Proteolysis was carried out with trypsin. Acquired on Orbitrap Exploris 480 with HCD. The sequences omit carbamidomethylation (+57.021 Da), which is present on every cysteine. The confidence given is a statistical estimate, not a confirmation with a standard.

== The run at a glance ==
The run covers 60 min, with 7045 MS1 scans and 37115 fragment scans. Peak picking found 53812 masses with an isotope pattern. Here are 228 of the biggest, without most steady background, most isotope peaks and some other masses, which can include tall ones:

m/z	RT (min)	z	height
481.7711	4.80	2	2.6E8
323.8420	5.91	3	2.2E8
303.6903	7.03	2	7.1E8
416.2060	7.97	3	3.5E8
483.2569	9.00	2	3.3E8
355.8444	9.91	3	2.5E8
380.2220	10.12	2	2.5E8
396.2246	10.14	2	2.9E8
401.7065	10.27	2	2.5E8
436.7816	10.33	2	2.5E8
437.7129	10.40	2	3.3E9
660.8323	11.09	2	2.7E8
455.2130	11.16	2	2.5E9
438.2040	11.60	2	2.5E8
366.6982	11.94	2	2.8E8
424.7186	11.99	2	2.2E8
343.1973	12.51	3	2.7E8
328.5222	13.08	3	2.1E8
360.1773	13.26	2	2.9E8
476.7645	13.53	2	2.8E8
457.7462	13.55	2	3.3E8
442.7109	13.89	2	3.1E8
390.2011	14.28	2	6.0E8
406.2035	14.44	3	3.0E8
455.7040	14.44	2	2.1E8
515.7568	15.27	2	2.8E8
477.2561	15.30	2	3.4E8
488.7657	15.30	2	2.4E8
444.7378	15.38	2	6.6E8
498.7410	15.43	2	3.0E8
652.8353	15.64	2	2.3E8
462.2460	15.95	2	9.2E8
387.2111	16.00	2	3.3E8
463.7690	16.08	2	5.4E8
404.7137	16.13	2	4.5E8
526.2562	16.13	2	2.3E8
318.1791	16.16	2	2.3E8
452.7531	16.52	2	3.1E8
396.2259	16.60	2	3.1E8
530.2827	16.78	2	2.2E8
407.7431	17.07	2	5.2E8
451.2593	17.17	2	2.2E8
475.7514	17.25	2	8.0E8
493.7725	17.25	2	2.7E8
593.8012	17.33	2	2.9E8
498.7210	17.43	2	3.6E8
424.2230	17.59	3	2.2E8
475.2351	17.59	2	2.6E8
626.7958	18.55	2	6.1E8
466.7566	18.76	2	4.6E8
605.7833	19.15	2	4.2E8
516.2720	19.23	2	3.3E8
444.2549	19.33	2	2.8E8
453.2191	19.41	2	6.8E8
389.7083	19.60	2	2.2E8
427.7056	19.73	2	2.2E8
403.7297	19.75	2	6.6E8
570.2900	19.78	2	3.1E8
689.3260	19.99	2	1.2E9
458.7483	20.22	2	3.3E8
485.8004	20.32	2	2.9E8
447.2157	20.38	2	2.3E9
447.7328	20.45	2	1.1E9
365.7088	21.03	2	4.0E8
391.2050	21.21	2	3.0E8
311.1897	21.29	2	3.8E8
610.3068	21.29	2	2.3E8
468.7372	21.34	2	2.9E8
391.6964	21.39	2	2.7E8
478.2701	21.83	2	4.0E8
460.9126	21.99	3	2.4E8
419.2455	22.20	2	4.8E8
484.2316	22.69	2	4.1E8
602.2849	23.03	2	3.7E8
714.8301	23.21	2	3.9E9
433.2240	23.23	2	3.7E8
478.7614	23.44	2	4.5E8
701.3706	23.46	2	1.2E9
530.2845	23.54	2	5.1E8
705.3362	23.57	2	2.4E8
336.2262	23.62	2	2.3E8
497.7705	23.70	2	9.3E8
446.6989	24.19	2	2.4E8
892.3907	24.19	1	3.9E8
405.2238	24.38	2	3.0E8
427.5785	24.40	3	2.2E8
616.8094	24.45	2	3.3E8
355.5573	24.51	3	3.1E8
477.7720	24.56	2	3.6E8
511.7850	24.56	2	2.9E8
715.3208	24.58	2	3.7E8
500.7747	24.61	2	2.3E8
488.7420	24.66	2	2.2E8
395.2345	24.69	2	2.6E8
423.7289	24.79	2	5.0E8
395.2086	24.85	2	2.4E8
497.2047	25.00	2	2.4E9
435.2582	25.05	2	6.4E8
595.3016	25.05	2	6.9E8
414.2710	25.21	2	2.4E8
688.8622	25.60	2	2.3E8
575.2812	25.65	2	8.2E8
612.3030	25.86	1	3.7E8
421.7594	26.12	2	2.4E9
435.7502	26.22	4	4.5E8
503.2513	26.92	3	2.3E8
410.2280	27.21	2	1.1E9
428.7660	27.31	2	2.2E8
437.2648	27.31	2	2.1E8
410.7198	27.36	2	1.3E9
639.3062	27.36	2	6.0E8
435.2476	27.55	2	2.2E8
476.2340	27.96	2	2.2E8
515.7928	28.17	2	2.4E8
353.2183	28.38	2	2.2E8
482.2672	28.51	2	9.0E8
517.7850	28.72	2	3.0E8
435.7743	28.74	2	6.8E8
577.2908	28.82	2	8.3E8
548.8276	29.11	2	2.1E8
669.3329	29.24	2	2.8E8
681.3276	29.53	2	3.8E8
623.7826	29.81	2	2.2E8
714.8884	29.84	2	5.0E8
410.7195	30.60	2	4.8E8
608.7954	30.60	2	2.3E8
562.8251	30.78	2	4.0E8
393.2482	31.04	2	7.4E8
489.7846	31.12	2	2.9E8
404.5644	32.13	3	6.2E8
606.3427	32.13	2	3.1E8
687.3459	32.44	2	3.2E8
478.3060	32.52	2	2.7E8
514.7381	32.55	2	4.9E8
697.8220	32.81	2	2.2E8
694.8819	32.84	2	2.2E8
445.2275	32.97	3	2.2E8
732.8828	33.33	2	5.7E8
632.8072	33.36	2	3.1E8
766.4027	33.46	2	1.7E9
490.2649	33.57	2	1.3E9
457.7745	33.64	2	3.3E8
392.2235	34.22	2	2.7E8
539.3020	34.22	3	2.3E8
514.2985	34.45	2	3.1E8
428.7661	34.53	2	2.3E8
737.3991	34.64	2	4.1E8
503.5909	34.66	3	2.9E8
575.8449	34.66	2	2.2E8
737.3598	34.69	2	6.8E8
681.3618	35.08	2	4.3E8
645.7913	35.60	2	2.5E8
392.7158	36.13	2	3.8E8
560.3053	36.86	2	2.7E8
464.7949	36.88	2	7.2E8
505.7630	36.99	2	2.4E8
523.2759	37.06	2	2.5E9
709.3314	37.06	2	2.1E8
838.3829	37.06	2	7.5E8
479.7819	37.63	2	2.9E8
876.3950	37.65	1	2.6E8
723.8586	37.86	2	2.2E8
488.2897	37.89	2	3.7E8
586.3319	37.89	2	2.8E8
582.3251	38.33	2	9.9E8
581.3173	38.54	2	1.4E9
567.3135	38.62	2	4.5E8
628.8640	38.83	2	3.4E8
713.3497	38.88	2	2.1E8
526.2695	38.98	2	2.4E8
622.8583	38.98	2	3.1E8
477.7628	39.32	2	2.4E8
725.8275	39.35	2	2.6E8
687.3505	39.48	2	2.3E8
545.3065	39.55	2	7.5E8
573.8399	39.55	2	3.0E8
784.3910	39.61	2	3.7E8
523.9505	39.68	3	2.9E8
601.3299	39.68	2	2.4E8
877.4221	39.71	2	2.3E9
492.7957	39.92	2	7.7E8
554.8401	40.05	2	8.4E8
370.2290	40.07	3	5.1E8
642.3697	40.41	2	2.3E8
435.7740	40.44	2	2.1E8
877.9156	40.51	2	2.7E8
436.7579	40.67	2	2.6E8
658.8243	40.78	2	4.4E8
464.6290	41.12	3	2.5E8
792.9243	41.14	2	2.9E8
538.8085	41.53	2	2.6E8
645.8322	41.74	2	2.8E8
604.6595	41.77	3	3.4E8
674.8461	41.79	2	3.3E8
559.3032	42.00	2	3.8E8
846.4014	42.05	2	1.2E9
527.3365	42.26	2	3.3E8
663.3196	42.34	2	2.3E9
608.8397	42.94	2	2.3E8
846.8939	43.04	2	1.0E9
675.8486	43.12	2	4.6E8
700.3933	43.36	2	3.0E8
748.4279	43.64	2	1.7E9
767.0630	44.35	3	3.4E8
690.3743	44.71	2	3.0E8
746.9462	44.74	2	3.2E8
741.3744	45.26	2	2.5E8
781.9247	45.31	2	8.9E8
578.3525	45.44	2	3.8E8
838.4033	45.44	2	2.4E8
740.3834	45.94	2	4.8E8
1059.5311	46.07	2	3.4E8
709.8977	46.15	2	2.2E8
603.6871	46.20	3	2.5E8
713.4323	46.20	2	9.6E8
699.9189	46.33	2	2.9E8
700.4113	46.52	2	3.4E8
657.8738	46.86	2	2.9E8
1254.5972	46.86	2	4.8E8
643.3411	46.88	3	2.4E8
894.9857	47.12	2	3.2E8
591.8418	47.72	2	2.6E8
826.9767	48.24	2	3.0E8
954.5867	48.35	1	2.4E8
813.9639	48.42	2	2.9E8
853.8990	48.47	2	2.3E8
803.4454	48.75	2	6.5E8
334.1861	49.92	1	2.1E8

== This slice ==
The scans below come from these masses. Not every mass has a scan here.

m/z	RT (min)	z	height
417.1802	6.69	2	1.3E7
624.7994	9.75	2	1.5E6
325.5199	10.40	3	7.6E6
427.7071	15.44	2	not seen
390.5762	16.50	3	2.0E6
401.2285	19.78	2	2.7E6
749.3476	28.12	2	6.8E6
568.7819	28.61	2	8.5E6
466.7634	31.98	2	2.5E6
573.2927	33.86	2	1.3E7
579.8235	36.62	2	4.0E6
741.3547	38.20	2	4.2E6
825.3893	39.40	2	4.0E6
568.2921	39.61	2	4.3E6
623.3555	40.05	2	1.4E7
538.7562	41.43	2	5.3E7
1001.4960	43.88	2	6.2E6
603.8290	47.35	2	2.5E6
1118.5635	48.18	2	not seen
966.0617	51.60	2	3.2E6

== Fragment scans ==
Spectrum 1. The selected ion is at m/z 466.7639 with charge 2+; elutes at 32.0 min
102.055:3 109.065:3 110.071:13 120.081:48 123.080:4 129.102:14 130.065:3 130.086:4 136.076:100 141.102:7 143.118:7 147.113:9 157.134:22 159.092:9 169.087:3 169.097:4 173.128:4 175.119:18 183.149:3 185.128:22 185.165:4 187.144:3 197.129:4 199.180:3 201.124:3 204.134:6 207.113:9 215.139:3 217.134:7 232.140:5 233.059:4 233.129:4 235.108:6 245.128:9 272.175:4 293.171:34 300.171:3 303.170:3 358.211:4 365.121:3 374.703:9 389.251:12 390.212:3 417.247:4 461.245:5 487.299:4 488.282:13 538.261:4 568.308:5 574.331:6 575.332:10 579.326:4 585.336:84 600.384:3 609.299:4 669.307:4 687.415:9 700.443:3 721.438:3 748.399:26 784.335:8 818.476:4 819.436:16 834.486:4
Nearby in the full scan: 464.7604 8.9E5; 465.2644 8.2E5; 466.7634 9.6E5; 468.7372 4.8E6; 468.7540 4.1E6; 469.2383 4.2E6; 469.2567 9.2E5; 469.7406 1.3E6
What each peak is:
- y1+, 175.119
- y3+, 417.247
- y4+, 488.282
- y5+, 585.336
- y5++, 293.171
- y6+, 748.399
- y6++, 374.703
- y7+, 819.436
- b2+, 185.128
- y5-NH3+, 568.308
- a2+, 157.134
- int. PA-CO, 141.102
- int. PA, 169.097
- int. AY-CO, 207.113
- int. AY, 235.108
- imm E, 102.055
- imm Y, 136.076
Putative IDs:
- LAYPALER	0.95

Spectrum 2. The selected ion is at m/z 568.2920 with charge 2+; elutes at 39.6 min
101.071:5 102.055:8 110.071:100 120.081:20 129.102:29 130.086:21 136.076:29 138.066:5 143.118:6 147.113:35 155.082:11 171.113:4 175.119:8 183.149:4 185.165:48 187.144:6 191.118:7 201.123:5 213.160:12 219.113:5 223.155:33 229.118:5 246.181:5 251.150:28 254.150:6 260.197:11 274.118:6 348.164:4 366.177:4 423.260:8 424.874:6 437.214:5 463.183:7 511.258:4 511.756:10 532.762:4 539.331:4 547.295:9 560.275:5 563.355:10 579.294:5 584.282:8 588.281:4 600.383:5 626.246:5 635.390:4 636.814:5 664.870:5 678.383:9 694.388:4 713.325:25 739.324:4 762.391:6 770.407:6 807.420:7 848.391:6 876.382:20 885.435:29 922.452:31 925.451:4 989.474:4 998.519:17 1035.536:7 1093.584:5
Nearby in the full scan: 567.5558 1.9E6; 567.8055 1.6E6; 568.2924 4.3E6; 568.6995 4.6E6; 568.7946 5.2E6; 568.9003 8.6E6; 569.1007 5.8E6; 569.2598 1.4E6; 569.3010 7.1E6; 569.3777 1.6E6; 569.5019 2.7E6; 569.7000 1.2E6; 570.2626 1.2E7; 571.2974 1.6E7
What each peak is:
- y1+, 147.113
- y2+, 260.197
- y3+, 423.260
- y6+, 770.407
- y7+, 885.435
- y8+, 998.519
- b2+, 251.150
- b3+, 366.177
- b4+, 437.214
- b4++, 219.113
- b5+, 584.282
- b6+, 713.325
- b7+, 876.382
- b8+, 989.474
- y1-H2O+, 129.102
- y1-NH3+, 130.086
- b3-H2O+, 348.164
- a2+, 223.155
- a7+, 848.391
- int. LD-CO, 201.123
- int. LD, 229.118
- int. DAFE, 463.183
- imm E, 102.055
- imm H, 110.071
- imm F, 120.081
- imm Y, 136.076
Putative IDs:
- HLDAFEYLK	0.99

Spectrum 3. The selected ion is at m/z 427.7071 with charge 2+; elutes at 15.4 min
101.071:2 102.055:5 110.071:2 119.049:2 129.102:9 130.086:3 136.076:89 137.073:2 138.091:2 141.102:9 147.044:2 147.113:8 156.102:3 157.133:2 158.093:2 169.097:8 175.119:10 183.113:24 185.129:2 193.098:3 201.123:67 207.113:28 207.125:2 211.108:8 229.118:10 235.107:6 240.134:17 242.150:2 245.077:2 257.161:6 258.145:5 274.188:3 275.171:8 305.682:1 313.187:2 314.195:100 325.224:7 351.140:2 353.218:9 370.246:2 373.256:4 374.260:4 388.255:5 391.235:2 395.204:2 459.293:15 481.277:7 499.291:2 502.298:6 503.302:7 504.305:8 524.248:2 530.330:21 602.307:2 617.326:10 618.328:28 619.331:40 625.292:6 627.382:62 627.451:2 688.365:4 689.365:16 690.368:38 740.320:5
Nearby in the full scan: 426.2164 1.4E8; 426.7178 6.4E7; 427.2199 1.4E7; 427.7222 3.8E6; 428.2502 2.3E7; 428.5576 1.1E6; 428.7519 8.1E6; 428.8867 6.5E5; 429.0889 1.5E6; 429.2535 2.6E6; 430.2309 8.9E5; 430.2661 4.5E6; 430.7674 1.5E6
What each peak is:
- y1+, 175.119
- y3+, 395.204
- y4+, 524.248
- y5+, 625.292
- y6+, 740.320
- b2+, 229.118
- y1-NH3+, 158.093
- b2-H2O+, 211.108
- a2+, 201.123
- imm E, 102.055
- imm Y, 136.076
Putative IDs:
- LDTEGYR picked at isotope +1	0.75

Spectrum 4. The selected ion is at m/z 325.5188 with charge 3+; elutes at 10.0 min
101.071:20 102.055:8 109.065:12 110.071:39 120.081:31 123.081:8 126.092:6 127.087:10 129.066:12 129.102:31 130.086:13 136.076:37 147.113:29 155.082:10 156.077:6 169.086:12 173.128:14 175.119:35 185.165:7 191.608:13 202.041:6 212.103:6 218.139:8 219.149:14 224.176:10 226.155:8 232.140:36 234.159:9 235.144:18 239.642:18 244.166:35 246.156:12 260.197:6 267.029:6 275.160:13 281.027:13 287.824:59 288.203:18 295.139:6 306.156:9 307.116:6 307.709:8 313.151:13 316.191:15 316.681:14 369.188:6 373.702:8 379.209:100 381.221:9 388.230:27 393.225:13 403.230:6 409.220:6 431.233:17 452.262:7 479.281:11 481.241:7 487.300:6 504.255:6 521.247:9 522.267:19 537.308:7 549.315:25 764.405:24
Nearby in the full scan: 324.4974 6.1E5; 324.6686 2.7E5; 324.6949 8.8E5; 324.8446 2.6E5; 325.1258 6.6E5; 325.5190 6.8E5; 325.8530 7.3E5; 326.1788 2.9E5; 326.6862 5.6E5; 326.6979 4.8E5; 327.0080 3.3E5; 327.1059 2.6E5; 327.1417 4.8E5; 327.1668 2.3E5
What each peak is:
- y1+, 147.113
- y2+, 244.166
- y3+, 381.221
- y4+, 452.262
- y5+, 549.315
- y5++, 275.160
- y8+, 764.405
- y9++, 431.233
- y9+++, 287.824
- y1-H2O+, 129.102
- y1-NH3+, 130.086
- y2-H2O+, 226.155
- y6-H2O++, 316.681
- y8-H2O++, 373.702
- int. PGG, 212.103
- int. PAH, 306.156
- int. PGGT, 313.151
- int. PGGTPA, 481.241
- imm H, 110.071
Putative IDs:
- IPGGTPAHPK	0.99

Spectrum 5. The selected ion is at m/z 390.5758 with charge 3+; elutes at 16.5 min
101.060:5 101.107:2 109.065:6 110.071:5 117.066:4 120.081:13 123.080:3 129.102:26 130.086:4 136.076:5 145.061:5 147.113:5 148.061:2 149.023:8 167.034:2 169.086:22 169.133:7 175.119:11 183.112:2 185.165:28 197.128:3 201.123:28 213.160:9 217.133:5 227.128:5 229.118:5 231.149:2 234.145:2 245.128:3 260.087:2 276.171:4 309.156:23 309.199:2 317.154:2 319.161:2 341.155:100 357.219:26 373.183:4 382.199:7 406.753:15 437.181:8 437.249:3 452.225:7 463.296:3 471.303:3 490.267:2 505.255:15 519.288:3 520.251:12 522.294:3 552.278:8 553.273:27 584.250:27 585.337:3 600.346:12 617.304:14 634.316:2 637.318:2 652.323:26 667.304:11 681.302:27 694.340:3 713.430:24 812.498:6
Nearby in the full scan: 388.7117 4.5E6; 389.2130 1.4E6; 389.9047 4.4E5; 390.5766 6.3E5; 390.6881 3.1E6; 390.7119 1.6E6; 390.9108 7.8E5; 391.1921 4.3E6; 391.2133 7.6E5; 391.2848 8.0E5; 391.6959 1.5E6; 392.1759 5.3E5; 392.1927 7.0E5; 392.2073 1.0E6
What each peak is:
- y1+, 147.113
- y3+, 319.161
- y6+, 600.346
- y7+, 713.430
- y7++, 357.219
- y8+, 812.498
- y8++, 406.753
- y9++, 463.296
- y9+++, 309.199
- y1-H2O+, 129.102
- y1-NH3+, 130.086
- imm K, 101.107
Putative IDs:
- AIGLVLPALDGK picked at isotope +3	0.35

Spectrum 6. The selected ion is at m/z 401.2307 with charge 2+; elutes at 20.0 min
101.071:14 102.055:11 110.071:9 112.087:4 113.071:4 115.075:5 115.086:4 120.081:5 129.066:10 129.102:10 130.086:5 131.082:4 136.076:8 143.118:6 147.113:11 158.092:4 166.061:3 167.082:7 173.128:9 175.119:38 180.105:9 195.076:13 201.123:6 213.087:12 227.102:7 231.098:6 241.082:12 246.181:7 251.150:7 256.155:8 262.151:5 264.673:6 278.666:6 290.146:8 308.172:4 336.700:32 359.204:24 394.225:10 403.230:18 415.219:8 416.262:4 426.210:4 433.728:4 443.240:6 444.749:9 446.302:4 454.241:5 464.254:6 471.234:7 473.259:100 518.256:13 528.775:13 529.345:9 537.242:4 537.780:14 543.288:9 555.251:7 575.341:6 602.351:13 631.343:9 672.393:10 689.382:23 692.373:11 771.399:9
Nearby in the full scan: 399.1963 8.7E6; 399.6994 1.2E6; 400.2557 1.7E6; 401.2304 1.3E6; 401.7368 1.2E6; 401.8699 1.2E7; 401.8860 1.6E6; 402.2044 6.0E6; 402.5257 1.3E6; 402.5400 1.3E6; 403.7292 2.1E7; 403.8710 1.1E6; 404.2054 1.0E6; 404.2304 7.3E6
What each peak is:
- y1+, 147.113
- y2+, 246.181
- y5+, 575.341
- y6+, 672.393
- y6++, 336.700
- b2+, 129.066
- y1-H2O+, 129.102
- y1-NH3+, 130.086
- a2+, 101.071
- imm E, 102.055
Putative IDs:
- GAPELSVK picked at isotope +1	0.70

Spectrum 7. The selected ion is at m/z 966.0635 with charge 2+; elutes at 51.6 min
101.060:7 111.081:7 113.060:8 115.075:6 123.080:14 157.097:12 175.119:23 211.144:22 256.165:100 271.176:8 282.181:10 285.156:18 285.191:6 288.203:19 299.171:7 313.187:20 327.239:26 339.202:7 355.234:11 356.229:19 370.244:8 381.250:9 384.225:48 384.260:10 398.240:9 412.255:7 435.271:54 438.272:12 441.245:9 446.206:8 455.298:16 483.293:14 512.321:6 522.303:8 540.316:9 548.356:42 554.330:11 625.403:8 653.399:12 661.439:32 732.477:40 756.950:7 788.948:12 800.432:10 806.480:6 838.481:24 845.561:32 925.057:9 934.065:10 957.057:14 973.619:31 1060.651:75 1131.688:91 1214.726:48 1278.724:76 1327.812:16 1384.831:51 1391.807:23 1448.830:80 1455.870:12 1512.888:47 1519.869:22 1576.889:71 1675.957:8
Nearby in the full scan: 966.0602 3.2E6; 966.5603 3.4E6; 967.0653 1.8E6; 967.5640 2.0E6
What each peak is:
- y1+, 175.119
- y2+, 288.203
- y3+, 435.271
- y4+, 548.356
- y5+, 661.439
- y6+, 732.477
- y7+, 845.561
- y8+, 973.619
- y9+, 1060.651
- y10+, 1131.688
- y11+, 1278.724
- y12+, 1391.807
- y13+, 1448.830
- y14+, 1519.869
- y15+, 1576.889
- y15++, 788.948
- y16+, 1675.957
- y16++, 838.481
- b2+, 157.097
- b3+, 256.165
- b4+, 355.234
- b5+, 412.255
- b6+, 483.293
- b7+, 540.316
- b8+, 653.399
- b9+, 800.432
- y2-NH3+, 271.176
- y11-CH4SO+, 1214.726
- y12-CH4SO+, 1327.812
- y13-CH4SO+, 1384.831
- y14-CH4SO+, 1455.870
- y15-CH4SO+, 1512.888
- y15-CH4SO++, 756.950
- y16-CH4SO++, 806.480
- b7-H2O+, 522.303
- a4+, 327.239
- a5+, 384.260
- a6+, 455.298
- a7+, 512.321
- a8+, 625.403
- prec-CH4SO++, 934.065
- prec-H2O++, 957.057
- int. VGAG, 285.156
- int. GAGL, 299.171
- int. QLA, 313.187
Putative IDs:
- VGVVGAGLM[+15.9949]ASQLALLFLR	0.99

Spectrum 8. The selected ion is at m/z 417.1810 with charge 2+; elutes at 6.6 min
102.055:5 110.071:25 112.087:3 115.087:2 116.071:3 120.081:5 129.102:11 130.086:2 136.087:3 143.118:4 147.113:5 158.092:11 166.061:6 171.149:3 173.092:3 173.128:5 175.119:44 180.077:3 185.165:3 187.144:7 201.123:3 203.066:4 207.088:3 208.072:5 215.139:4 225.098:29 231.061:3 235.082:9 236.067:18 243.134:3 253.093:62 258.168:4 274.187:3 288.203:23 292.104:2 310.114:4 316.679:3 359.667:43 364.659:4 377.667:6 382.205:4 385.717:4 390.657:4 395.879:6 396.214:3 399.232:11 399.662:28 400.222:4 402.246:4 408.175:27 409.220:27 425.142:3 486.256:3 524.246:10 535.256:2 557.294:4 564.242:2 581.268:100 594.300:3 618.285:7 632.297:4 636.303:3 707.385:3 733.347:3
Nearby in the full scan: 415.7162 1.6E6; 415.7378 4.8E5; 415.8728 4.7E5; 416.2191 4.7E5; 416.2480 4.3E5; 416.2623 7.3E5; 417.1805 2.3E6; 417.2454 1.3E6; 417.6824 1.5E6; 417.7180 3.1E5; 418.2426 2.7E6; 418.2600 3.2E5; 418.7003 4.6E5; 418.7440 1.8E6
What each peak is:
- y1+, 175.119
- y3+, 409.220
- y4+, 524.246
- y5+, 581.268
- y6++, 359.667
- b2+, 253.093
- b3+, 310.114
- b4+, 425.142
- y1-NH3+, 158.092
- y5-NH3+, 564.242
- b2-H2O+, 235.082
- b3-H2O+, 292.104
- a2+, 225.098
- prec-H2O++, 408.175
- int. DS, 203.066
- imm H, 110.071
- imm R-NH3, 112.087
- imm F, 120.081
Putative IDs:
- DHGDSFR	0.99

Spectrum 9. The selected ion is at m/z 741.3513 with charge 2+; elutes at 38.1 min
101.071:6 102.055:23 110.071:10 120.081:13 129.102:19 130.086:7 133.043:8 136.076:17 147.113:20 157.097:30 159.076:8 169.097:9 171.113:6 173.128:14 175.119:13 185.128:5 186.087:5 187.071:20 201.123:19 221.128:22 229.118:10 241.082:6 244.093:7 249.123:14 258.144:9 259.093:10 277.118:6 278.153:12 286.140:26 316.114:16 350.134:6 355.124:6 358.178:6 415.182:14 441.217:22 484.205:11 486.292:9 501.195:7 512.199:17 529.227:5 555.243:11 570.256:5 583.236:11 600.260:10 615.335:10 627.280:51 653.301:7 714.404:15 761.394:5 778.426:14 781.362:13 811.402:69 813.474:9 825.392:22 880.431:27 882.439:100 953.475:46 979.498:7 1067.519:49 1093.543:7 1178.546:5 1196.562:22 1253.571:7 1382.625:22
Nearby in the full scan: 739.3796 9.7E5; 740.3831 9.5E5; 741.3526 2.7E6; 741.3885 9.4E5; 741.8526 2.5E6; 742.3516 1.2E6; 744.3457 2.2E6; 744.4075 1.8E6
What each peak is:
- y1+, 147.113
- y2+, 278.153
- y3+, 441.217
- y4+, 570.256
- y5+, 627.280
- y7+, 811.402
- y8+, 882.439
- y9+, 953.475
- y10+, 1067.519
- y11+, 1196.562
- y13+, 1382.625
- b2+, 157.097
- b3+, 286.140
- b4+, 415.182
- b5+, 529.227
- b6+, 600.260
- y1-NH3+, 130.086
- y11-H2O+, 1178.546
- b5-NH3+, 512.199
- b6-NH3+, 583.236
- a2+, 129.102
- a3+, 258.144
- int. GE-CO, 159.076
- int. LG, 171.113
- int. AL, 185.128
- int. NA, 186.087
- int. GE, 187.071
- int. EE-H2O, 241.082
- int. EN, 244.093
- int. EE, 259.093
- int. GEE, 316.114
- int. GEY, 350.134
- imm E, 102.055
- imm Y, 136.076
Putative IDs:
- VGEENAAALGEYMK	0.99

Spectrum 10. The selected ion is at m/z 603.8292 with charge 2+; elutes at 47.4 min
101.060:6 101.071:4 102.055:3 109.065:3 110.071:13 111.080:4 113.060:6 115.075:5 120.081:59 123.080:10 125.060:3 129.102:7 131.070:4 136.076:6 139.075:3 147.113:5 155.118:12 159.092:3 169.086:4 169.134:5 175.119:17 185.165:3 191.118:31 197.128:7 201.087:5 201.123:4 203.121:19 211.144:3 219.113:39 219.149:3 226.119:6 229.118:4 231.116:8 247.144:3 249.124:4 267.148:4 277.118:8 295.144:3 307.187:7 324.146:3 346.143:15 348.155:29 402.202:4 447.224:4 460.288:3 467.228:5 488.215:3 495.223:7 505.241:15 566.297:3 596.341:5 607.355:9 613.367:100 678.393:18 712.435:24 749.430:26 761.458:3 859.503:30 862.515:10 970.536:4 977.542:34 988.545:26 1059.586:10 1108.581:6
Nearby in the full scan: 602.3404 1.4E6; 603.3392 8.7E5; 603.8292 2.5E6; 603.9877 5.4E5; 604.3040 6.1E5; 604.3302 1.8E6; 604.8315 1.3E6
What each peak is:
- y1+, 175.119
- y5+, 613.367
- y5++, 307.187
- y6+, 712.435
- y7+, 859.503
- y8+, 988.545
- y9+, 1059.586
- b2+, 219.113
- b3+, 348.155
- b4+, 495.223
- y5-NH3+, 596.341
- y8-H2O+, 970.536
- a2+, 191.118
- a4+, 467.228
- int. VP-CO, 169.134
- int. VP, 197.128
- int. AE, 201.087
- int. LD-CO, 201.123
- int. PL, 211.144
- int. FV-CO, 219.149
- int. LD, 229.118
- int. FV, 247.144
- int. EF-CO, 249.124
- int. EF, 277.118
- int. AEFV, 447.224
- imm E, 102.055
- imm F, 120.081
Putative IDs:
- FAEFVPLLDR	0.99

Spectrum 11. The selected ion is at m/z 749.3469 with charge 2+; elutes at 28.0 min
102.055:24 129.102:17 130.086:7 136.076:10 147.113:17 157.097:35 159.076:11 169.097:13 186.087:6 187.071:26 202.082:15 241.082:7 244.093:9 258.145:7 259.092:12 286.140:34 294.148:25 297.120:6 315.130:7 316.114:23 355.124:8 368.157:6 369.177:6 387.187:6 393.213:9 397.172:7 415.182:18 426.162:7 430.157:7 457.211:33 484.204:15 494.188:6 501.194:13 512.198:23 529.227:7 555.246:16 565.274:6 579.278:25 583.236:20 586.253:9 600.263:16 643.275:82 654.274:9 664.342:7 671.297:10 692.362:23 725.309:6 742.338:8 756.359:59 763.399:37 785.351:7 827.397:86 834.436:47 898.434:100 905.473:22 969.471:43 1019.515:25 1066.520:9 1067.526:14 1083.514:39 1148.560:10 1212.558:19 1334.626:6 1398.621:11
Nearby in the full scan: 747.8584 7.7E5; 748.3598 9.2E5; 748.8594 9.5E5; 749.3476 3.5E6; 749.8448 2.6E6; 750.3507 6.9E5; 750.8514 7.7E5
Compared with scan 9, the neutral mass is about 15.99 Da heavier. The peaks in common include that scan's b2+, b3+, b4+, b5+, b6+ and y1+. Shifted by that mass: scan 9's y2+ to 294.148, y3+ to 457.211, y4+ to 586.253, y5+ to 643.275, y7+ to 827.397.
What each peak is:
- y1+, 147.113
- y2+, 294.148
- y3+, 457.211
- y4+, 586.253
- y5+, 643.275
- y6+, 756.359
- y7+, 827.397
- y8+, 898.434
- y9+, 969.471
- y10+, 1083.514
- y11+, 1212.558
- y13+, 1398.621
- b2+, 157.097
- b3+, 286.140
- b4+, 415.182
- b5+, 529.227
- b6+, 600.263
- b7+, 671.297
- b8+, 742.338
- y1-NH3+, 130.086
- y3-CH4SO+, 393.213
- y5-CH4SO+, 579.278
- y6-CH4SO+, 692.362
- y7-CH4SO+, 763.399
- y8-CH4SO+, 834.436
- y9-CH4SO+, 905.473
- y10-CH4SO+, 1019.515
- y11-CH4SO+, 1148.560
- y13-CH4SO+, 1334.626
- b4-H2O+, 397.172
- b5-NH3+, 512.198
- b6-NH3+, 583.236
- b7-NH3+, 654.274
- b8-NH3+, 725.309
- a2+, 129.102
- a3+, 258.145
- a4+, 387.187
- int. GE-CO, 159.076
- int. NA, 186.087
- int. GE, 187.071
- int. EE-H2O, 241.082
- int. EN, 244.093
- int. EE, 259.092
- int. ENA-H2O, 297.120
- int. ENA, 315.130
- int. GEE, 316.114
- int. GEEN, 430.157
- imm E, 102.055
- imm Y, 136.076
Putative IDs:
- VGEENAAALGEYM[+15.9949]K	0.99

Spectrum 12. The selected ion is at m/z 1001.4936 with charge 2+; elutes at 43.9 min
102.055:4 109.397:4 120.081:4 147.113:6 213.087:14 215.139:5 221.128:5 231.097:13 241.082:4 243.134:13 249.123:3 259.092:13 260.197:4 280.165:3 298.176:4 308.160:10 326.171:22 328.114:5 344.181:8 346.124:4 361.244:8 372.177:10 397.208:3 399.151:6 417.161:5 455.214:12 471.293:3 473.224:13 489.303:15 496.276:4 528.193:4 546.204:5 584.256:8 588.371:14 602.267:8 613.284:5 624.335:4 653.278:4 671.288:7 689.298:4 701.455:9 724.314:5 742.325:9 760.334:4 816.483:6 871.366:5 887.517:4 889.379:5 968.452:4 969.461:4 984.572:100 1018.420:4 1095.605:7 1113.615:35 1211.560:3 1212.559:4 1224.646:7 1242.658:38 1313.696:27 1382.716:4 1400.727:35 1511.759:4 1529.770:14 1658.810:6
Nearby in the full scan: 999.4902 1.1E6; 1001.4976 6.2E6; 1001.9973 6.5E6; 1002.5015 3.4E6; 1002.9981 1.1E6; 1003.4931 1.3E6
What each peak is:
- y1+, 147.113
- y2+, 260.197
- y3+, 361.244
- y4+, 489.303
- y5+, 588.371
- y6+, 701.455
- y7+, 816.483
- y8+, 887.517
- y9+, 984.572
- y10+, 1113.615
- y11+, 1242.658
- y12+, 1313.696
- y13+, 1400.727
- y14+, 1529.770
- y15+, 1658.810
- b2+, 231.097
- b3+, 344.181
- b4+, 473.224
- b5+, 602.267
- b6+, 689.298
- b7+, 760.334
- b8+, 889.379
- b9+, 1018.420
- y4-H2O+, 471.293
- y10-H2O+, 1095.605
- y11-H2O+, 1224.646
- y13-H2O+, 1382.716
- y14-H2O+, 1511.759
- b2-H2O+, 213.087
- b3-H2O+, 326.171
- b4-H2O+, 455.214
- b5-H2O+, 584.256
- b6-H2O+, 671.288
- b7-H2O+, 742.325
- b8-H2O+, 871.366
- a1+, 102.055
- int. TI, 215.139
- int. EE-H2O, 241.082
- int. IE, 243.134
- int. EE, 259.092
- int. EES-H2O, 328.114
- int. EES, 346.124
- int. IEE, 372.177
- int. PADI, 397.208
- int. EESA, 417.161
- int. PADIV, 496.276
- int. PADIVQ, 624.335
Putative IDs:
- ETIEESAEEPADIVQTLK	0.99

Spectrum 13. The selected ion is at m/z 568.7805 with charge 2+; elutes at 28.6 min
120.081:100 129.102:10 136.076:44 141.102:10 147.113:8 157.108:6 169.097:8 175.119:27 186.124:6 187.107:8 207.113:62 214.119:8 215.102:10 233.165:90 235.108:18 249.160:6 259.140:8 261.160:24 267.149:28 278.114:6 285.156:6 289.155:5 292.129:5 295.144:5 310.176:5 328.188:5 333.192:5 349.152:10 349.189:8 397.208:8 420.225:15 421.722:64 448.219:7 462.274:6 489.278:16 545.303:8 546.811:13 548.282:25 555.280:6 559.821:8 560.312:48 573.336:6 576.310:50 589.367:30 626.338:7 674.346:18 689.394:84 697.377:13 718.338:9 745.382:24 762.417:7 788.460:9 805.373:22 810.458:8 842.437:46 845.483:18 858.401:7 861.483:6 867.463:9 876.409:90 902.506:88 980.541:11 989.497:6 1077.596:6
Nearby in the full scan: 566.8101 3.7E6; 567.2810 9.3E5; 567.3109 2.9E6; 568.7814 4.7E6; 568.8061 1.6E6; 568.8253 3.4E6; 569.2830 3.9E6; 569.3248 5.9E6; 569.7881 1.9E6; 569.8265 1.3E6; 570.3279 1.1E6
What each peak is:
- y1+, 147.113
- y2+, 310.176
- y3+, 397.208
- y5+, 555.280
- y6+, 718.338
- y7+, 805.373
- y8+, 876.409
- y9+, 989.497
- b2+, 261.160
- y1-H2O+, 129.102
- y8-H2O+, 858.401
- a2+, 233.165
- imm F, 120.081
- imm Y, 136.076
Putative IDs:
- FIASYGTSYK	0.90
Further peaks fit a co-eluting peptide: RLYDITVTR [z=2] - y1+ 175.119, b4+ 548.282, y5+ 589.367, b6+ 762.417, b7+ 861.483, y7+ 867.463, y8+ 980.541

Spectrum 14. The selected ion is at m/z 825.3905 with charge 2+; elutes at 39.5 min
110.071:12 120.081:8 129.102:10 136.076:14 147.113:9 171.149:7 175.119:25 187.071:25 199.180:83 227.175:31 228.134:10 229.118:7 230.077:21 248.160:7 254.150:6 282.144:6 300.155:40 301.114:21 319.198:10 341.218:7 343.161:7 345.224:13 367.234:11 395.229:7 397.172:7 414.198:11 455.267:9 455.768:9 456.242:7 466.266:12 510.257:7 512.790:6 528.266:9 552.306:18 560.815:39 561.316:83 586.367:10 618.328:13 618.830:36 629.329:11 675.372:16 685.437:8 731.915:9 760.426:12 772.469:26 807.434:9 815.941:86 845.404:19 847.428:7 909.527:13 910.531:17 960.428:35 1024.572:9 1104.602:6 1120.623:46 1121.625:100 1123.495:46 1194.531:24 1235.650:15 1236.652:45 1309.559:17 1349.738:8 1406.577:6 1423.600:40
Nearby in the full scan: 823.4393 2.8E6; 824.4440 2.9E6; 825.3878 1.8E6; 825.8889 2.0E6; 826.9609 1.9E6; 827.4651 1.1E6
What each peak is:
- y1+, 147.113
- y2+, 248.160
- y3+, 319.198
- y4+, 466.266
- y5+, 629.329
- y7+, 845.404
- y8+, 960.428
- y9+, 1123.495
- y10+, 1194.531
- y11+, 1309.559
- y12+, 1423.600
- b2+, 227.175
- b3+, 341.218
- b4+, 456.242
- y1-H2O+, 129.102
- y7-H2O++, 414.198
- y12-NH3+, 1406.577
- b5-NH3+, 510.257
- a2+, 199.180
- int. NDA, 301.114
- int. IND, 343.161
- imm F, 120.081
- imm Y, 136.076
Putative IDs:
- LINDAYDSEYFATK	0.99
Further peaks fit a co-eluting peptide: EGLIDPNHSVQIGIR [z=2] - y1+ 175.119, b2+ 187.071, b3+ 300.155, y3+ 345.224, b5+ 528.266, y5+ 586.367, y6+ 685.437, y7+ 772.469, y8+ 909.527, y10+ 1120.623, y11+ 1235.650

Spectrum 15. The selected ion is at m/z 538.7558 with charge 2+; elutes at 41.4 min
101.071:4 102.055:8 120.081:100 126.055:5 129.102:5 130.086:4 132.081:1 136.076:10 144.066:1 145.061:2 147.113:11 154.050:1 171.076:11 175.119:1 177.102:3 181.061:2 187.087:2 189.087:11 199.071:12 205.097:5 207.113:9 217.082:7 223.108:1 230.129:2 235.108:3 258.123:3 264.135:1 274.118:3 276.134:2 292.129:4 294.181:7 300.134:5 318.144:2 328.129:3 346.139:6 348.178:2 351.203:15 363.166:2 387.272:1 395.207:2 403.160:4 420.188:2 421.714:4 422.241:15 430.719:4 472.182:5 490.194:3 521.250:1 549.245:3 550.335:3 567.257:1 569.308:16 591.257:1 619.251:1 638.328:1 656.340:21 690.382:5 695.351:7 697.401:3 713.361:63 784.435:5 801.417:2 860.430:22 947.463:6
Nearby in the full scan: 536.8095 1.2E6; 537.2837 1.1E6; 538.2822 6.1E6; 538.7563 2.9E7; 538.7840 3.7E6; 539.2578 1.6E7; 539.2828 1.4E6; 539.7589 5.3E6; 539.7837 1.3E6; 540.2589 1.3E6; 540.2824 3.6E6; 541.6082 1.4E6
What each peak is:
- y1+, 147.113
- y2+, 294.181
- y3+, 351.203
- y4+, 422.241
- y5+, 569.308
- y6+, 656.340
- y7+, 713.361
- y8+, 860.430
- y8++, 430.719
- y9+, 947.463
- b2+, 217.082
- y1-H2O+, 129.102
- y1-NH3+, 130.086
- y6-H2O+, 638.328
- y7-H2O+, 695.351
- y7-H2O++, 348.178
- y8-H2O++, 421.714
- b2-H2O+, 199.071
- b3-H2O+, 346.139
- b4-H2O+, 403.160
- b5-H2O+, 490.194
- a1+, 102.055
- a2+, 189.087
- int. GS, 145.061
- int. FG-CO, 177.102
- int. FG, 205.097
- int. SF-CO, 207.113
- int. SF, 235.108
- int. SFG-H2O, 274.118
- int. FAG, 276.134
- int. SFG, 292.129
- int. GSFA, 363.166
- imm F, 120.081
Putative IDs:
- ESFGSFAGFK	0.99

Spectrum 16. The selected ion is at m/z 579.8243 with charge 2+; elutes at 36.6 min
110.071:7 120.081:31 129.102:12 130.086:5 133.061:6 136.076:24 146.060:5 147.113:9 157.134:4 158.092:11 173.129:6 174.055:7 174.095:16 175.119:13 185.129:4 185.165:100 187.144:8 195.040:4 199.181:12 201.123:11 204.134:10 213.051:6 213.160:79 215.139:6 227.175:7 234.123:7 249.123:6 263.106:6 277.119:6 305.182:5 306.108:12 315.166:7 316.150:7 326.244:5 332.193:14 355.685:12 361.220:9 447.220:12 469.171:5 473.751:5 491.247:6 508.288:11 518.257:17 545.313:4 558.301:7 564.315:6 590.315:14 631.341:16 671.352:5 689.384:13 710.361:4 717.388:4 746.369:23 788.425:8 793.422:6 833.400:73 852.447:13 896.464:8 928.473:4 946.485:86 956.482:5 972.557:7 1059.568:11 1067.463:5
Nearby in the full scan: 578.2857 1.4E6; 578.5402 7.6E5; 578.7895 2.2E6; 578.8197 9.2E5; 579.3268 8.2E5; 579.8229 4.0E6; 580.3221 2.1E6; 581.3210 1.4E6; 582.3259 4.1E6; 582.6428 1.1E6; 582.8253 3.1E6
What each peak is:
- y1+, 147.113
- y2+, 204.134
- y3+, 332.193
- y4+, 447.220
- y5+, 518.257
- y6+, 631.341
- y7+, 746.369
- y8+, 833.400
- y9+, 946.485
- y10+, 1059.568
- b2+, 213.160
- b3+, 326.244
- y1-H2O+, 129.102
- y1-NH3+, 130.086
- y3-NH3+, 315.166
- y9-H2O+, 928.473
- a2+, 185.165
- int. LA-CO, 157.134
- int. LS-CO, 173.129
- int. LA, 185.129
- int. LL-CO, 199.181
- int. LS, 201.123
- int. LL, 227.175
- int. LSD, 316.150
Putative IDs:
- VLLSDLADQGK	0.99

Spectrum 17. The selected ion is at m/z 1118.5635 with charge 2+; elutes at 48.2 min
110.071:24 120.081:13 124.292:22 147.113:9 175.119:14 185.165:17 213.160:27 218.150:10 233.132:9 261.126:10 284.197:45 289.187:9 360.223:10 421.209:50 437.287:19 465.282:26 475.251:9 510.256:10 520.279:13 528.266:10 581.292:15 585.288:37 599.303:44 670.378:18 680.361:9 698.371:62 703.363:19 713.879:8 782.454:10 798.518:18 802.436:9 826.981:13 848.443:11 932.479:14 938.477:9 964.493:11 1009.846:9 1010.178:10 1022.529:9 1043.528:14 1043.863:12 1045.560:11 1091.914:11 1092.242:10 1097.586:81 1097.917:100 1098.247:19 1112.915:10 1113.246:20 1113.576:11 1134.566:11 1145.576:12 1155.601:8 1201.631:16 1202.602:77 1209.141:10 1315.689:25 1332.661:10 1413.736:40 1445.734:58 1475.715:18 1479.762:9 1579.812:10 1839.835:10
What each peak is:
- y1+, 147.113
- y2+, 218.150
- y3+, 289.187
- y4+, 360.223
- y5+, 475.251
- y7+, 703.363
- y8+, 802.436
- y11+, 1145.576
- y12+, 1202.602
- y13+, 1315.689
- y14+, 1475.715
- y17+, 1839.835
- b2+, 213.160
- b3+, 284.197
- a2+, 185.165
- imm F, 120.081
Putative IDs:
- LVAIGCFCIGTNQVDLDAAAK	0.99

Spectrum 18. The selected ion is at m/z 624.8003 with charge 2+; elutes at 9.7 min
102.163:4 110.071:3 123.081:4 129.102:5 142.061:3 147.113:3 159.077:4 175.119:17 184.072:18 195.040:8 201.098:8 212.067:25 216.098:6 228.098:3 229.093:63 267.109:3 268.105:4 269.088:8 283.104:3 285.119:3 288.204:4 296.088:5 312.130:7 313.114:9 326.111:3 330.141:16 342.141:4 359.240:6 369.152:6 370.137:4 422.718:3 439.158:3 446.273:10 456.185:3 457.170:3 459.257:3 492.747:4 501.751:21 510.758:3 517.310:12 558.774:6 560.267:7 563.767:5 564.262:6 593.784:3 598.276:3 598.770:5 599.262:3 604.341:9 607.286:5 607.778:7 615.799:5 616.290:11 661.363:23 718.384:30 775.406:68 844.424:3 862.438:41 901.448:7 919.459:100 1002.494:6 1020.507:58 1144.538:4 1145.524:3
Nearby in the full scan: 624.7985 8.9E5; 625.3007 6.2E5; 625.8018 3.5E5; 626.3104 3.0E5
What each peak is:
- y1+, 175.119
- y2+, 288.204
- y3+, 359.240
- y4+, 446.273
- y5+, 517.310
- y6+, 604.341
- y7+, 661.363
- y8+, 718.384
- y9+, 775.406
- y10+, 862.438
- y11+, 919.459
- y12+, 1020.507
- y12++, 510.758
- b2+, 229.093
- b3+, 330.141
- y10-H2O+, 844.424
- y10-H2O++, 422.718
- y11-H2O+, 901.448
- y12-H2O+, 1002.494
- y12-H2O++, 501.751
- y13-H2O++, 558.774
- b2-NH3+, 212.067
- b3-H2O+, 312.130
- b3-NH3+, 313.114
- b4-H2O+, 369.152
- b4-NH3+, 370.137
- b5-H2O+, 456.185
- b5-NH3+, 457.170
- a2+, 201.098
- prec-H2O++, 615.799
- prec-NH3++, 616.290
- int. TG, 159.077
- int. NT, 216.098
Putative IDs:
- NNTGSGGGSASALR	0.99

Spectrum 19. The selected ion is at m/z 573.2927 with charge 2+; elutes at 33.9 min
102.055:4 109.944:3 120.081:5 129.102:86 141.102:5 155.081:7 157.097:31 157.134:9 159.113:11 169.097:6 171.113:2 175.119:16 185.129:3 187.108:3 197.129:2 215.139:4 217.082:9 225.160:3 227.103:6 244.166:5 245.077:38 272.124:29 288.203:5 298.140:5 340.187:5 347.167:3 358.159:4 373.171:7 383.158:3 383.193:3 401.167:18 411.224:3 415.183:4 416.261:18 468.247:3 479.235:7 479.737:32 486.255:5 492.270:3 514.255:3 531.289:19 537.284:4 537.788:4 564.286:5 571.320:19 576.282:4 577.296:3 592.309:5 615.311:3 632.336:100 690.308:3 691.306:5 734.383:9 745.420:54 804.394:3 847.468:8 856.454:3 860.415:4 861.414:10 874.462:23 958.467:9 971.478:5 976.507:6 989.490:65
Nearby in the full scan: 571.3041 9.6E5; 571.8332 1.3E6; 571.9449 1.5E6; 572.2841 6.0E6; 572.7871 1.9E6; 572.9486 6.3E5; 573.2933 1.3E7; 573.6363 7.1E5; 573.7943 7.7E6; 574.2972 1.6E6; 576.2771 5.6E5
What each peak is:
- y1+, 175.119
- y2+, 288.203
- y3+, 416.261
- y4+, 531.289
- y5+, 632.336
- y6+, 745.420
- y7+, 874.462
- y8+, 989.490
- b2+, 157.097
- b3+, 272.124
- b4+, 401.167
- b5+, 514.255
- y7-H2O+, 856.454
- b4-H2O+, 383.158
- a2+, 129.102
- a4+, 373.171
- a5+, 486.255
- prec-H2O++, 564.286
- int. IT-H2O, 197.129
- int. IT, 215.139
- int. TD, 217.082
- int. DE, 245.077
- int. DEI, 358.159
- imm E, 102.055
Putative IDs:
- GVDEITDQLR	0.99
Further peaks fit a co-eluting peptide: APELYPGIER [z=2] - b2+ 169.097, b3+ 298.140, b4+ 411.224, y5+ 571.320, y6+ 734.383, y7+ 847.468, y8+ 976.507

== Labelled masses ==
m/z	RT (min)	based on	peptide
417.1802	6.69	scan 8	DHGDSFR
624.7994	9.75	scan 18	NNTGSGGGSASALR
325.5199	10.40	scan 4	IPGGTPAHPK
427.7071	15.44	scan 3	LDTEGYR picked at isotope +1 (uncertain)
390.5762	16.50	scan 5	AIGLVLPALDGK picked at isotope +3 (only a guess)
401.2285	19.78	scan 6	GAPELSVK picked at isotope +1 (uncertain)
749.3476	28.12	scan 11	VGEENAAALGEYM[+15.9949]K
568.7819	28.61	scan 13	FIASYGTSYK
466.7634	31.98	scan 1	LAYPALER
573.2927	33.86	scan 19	GVDEITDQLR
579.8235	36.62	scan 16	VLLSDLADQGK
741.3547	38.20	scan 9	VGEENAAALGEYMK
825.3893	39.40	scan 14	LINDAYDSEYFATK
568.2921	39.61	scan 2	HLDAFEYLK
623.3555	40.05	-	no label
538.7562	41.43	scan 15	ESFGSFAGFK
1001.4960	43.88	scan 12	ETIEESAEEPADIVQTLK
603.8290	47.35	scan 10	FAEFVPLLDR
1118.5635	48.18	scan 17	LVAIGCFCIGTNQVDLDAAAK
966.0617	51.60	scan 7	VGVVGAGLM[+15.9949]ASQLALLFLR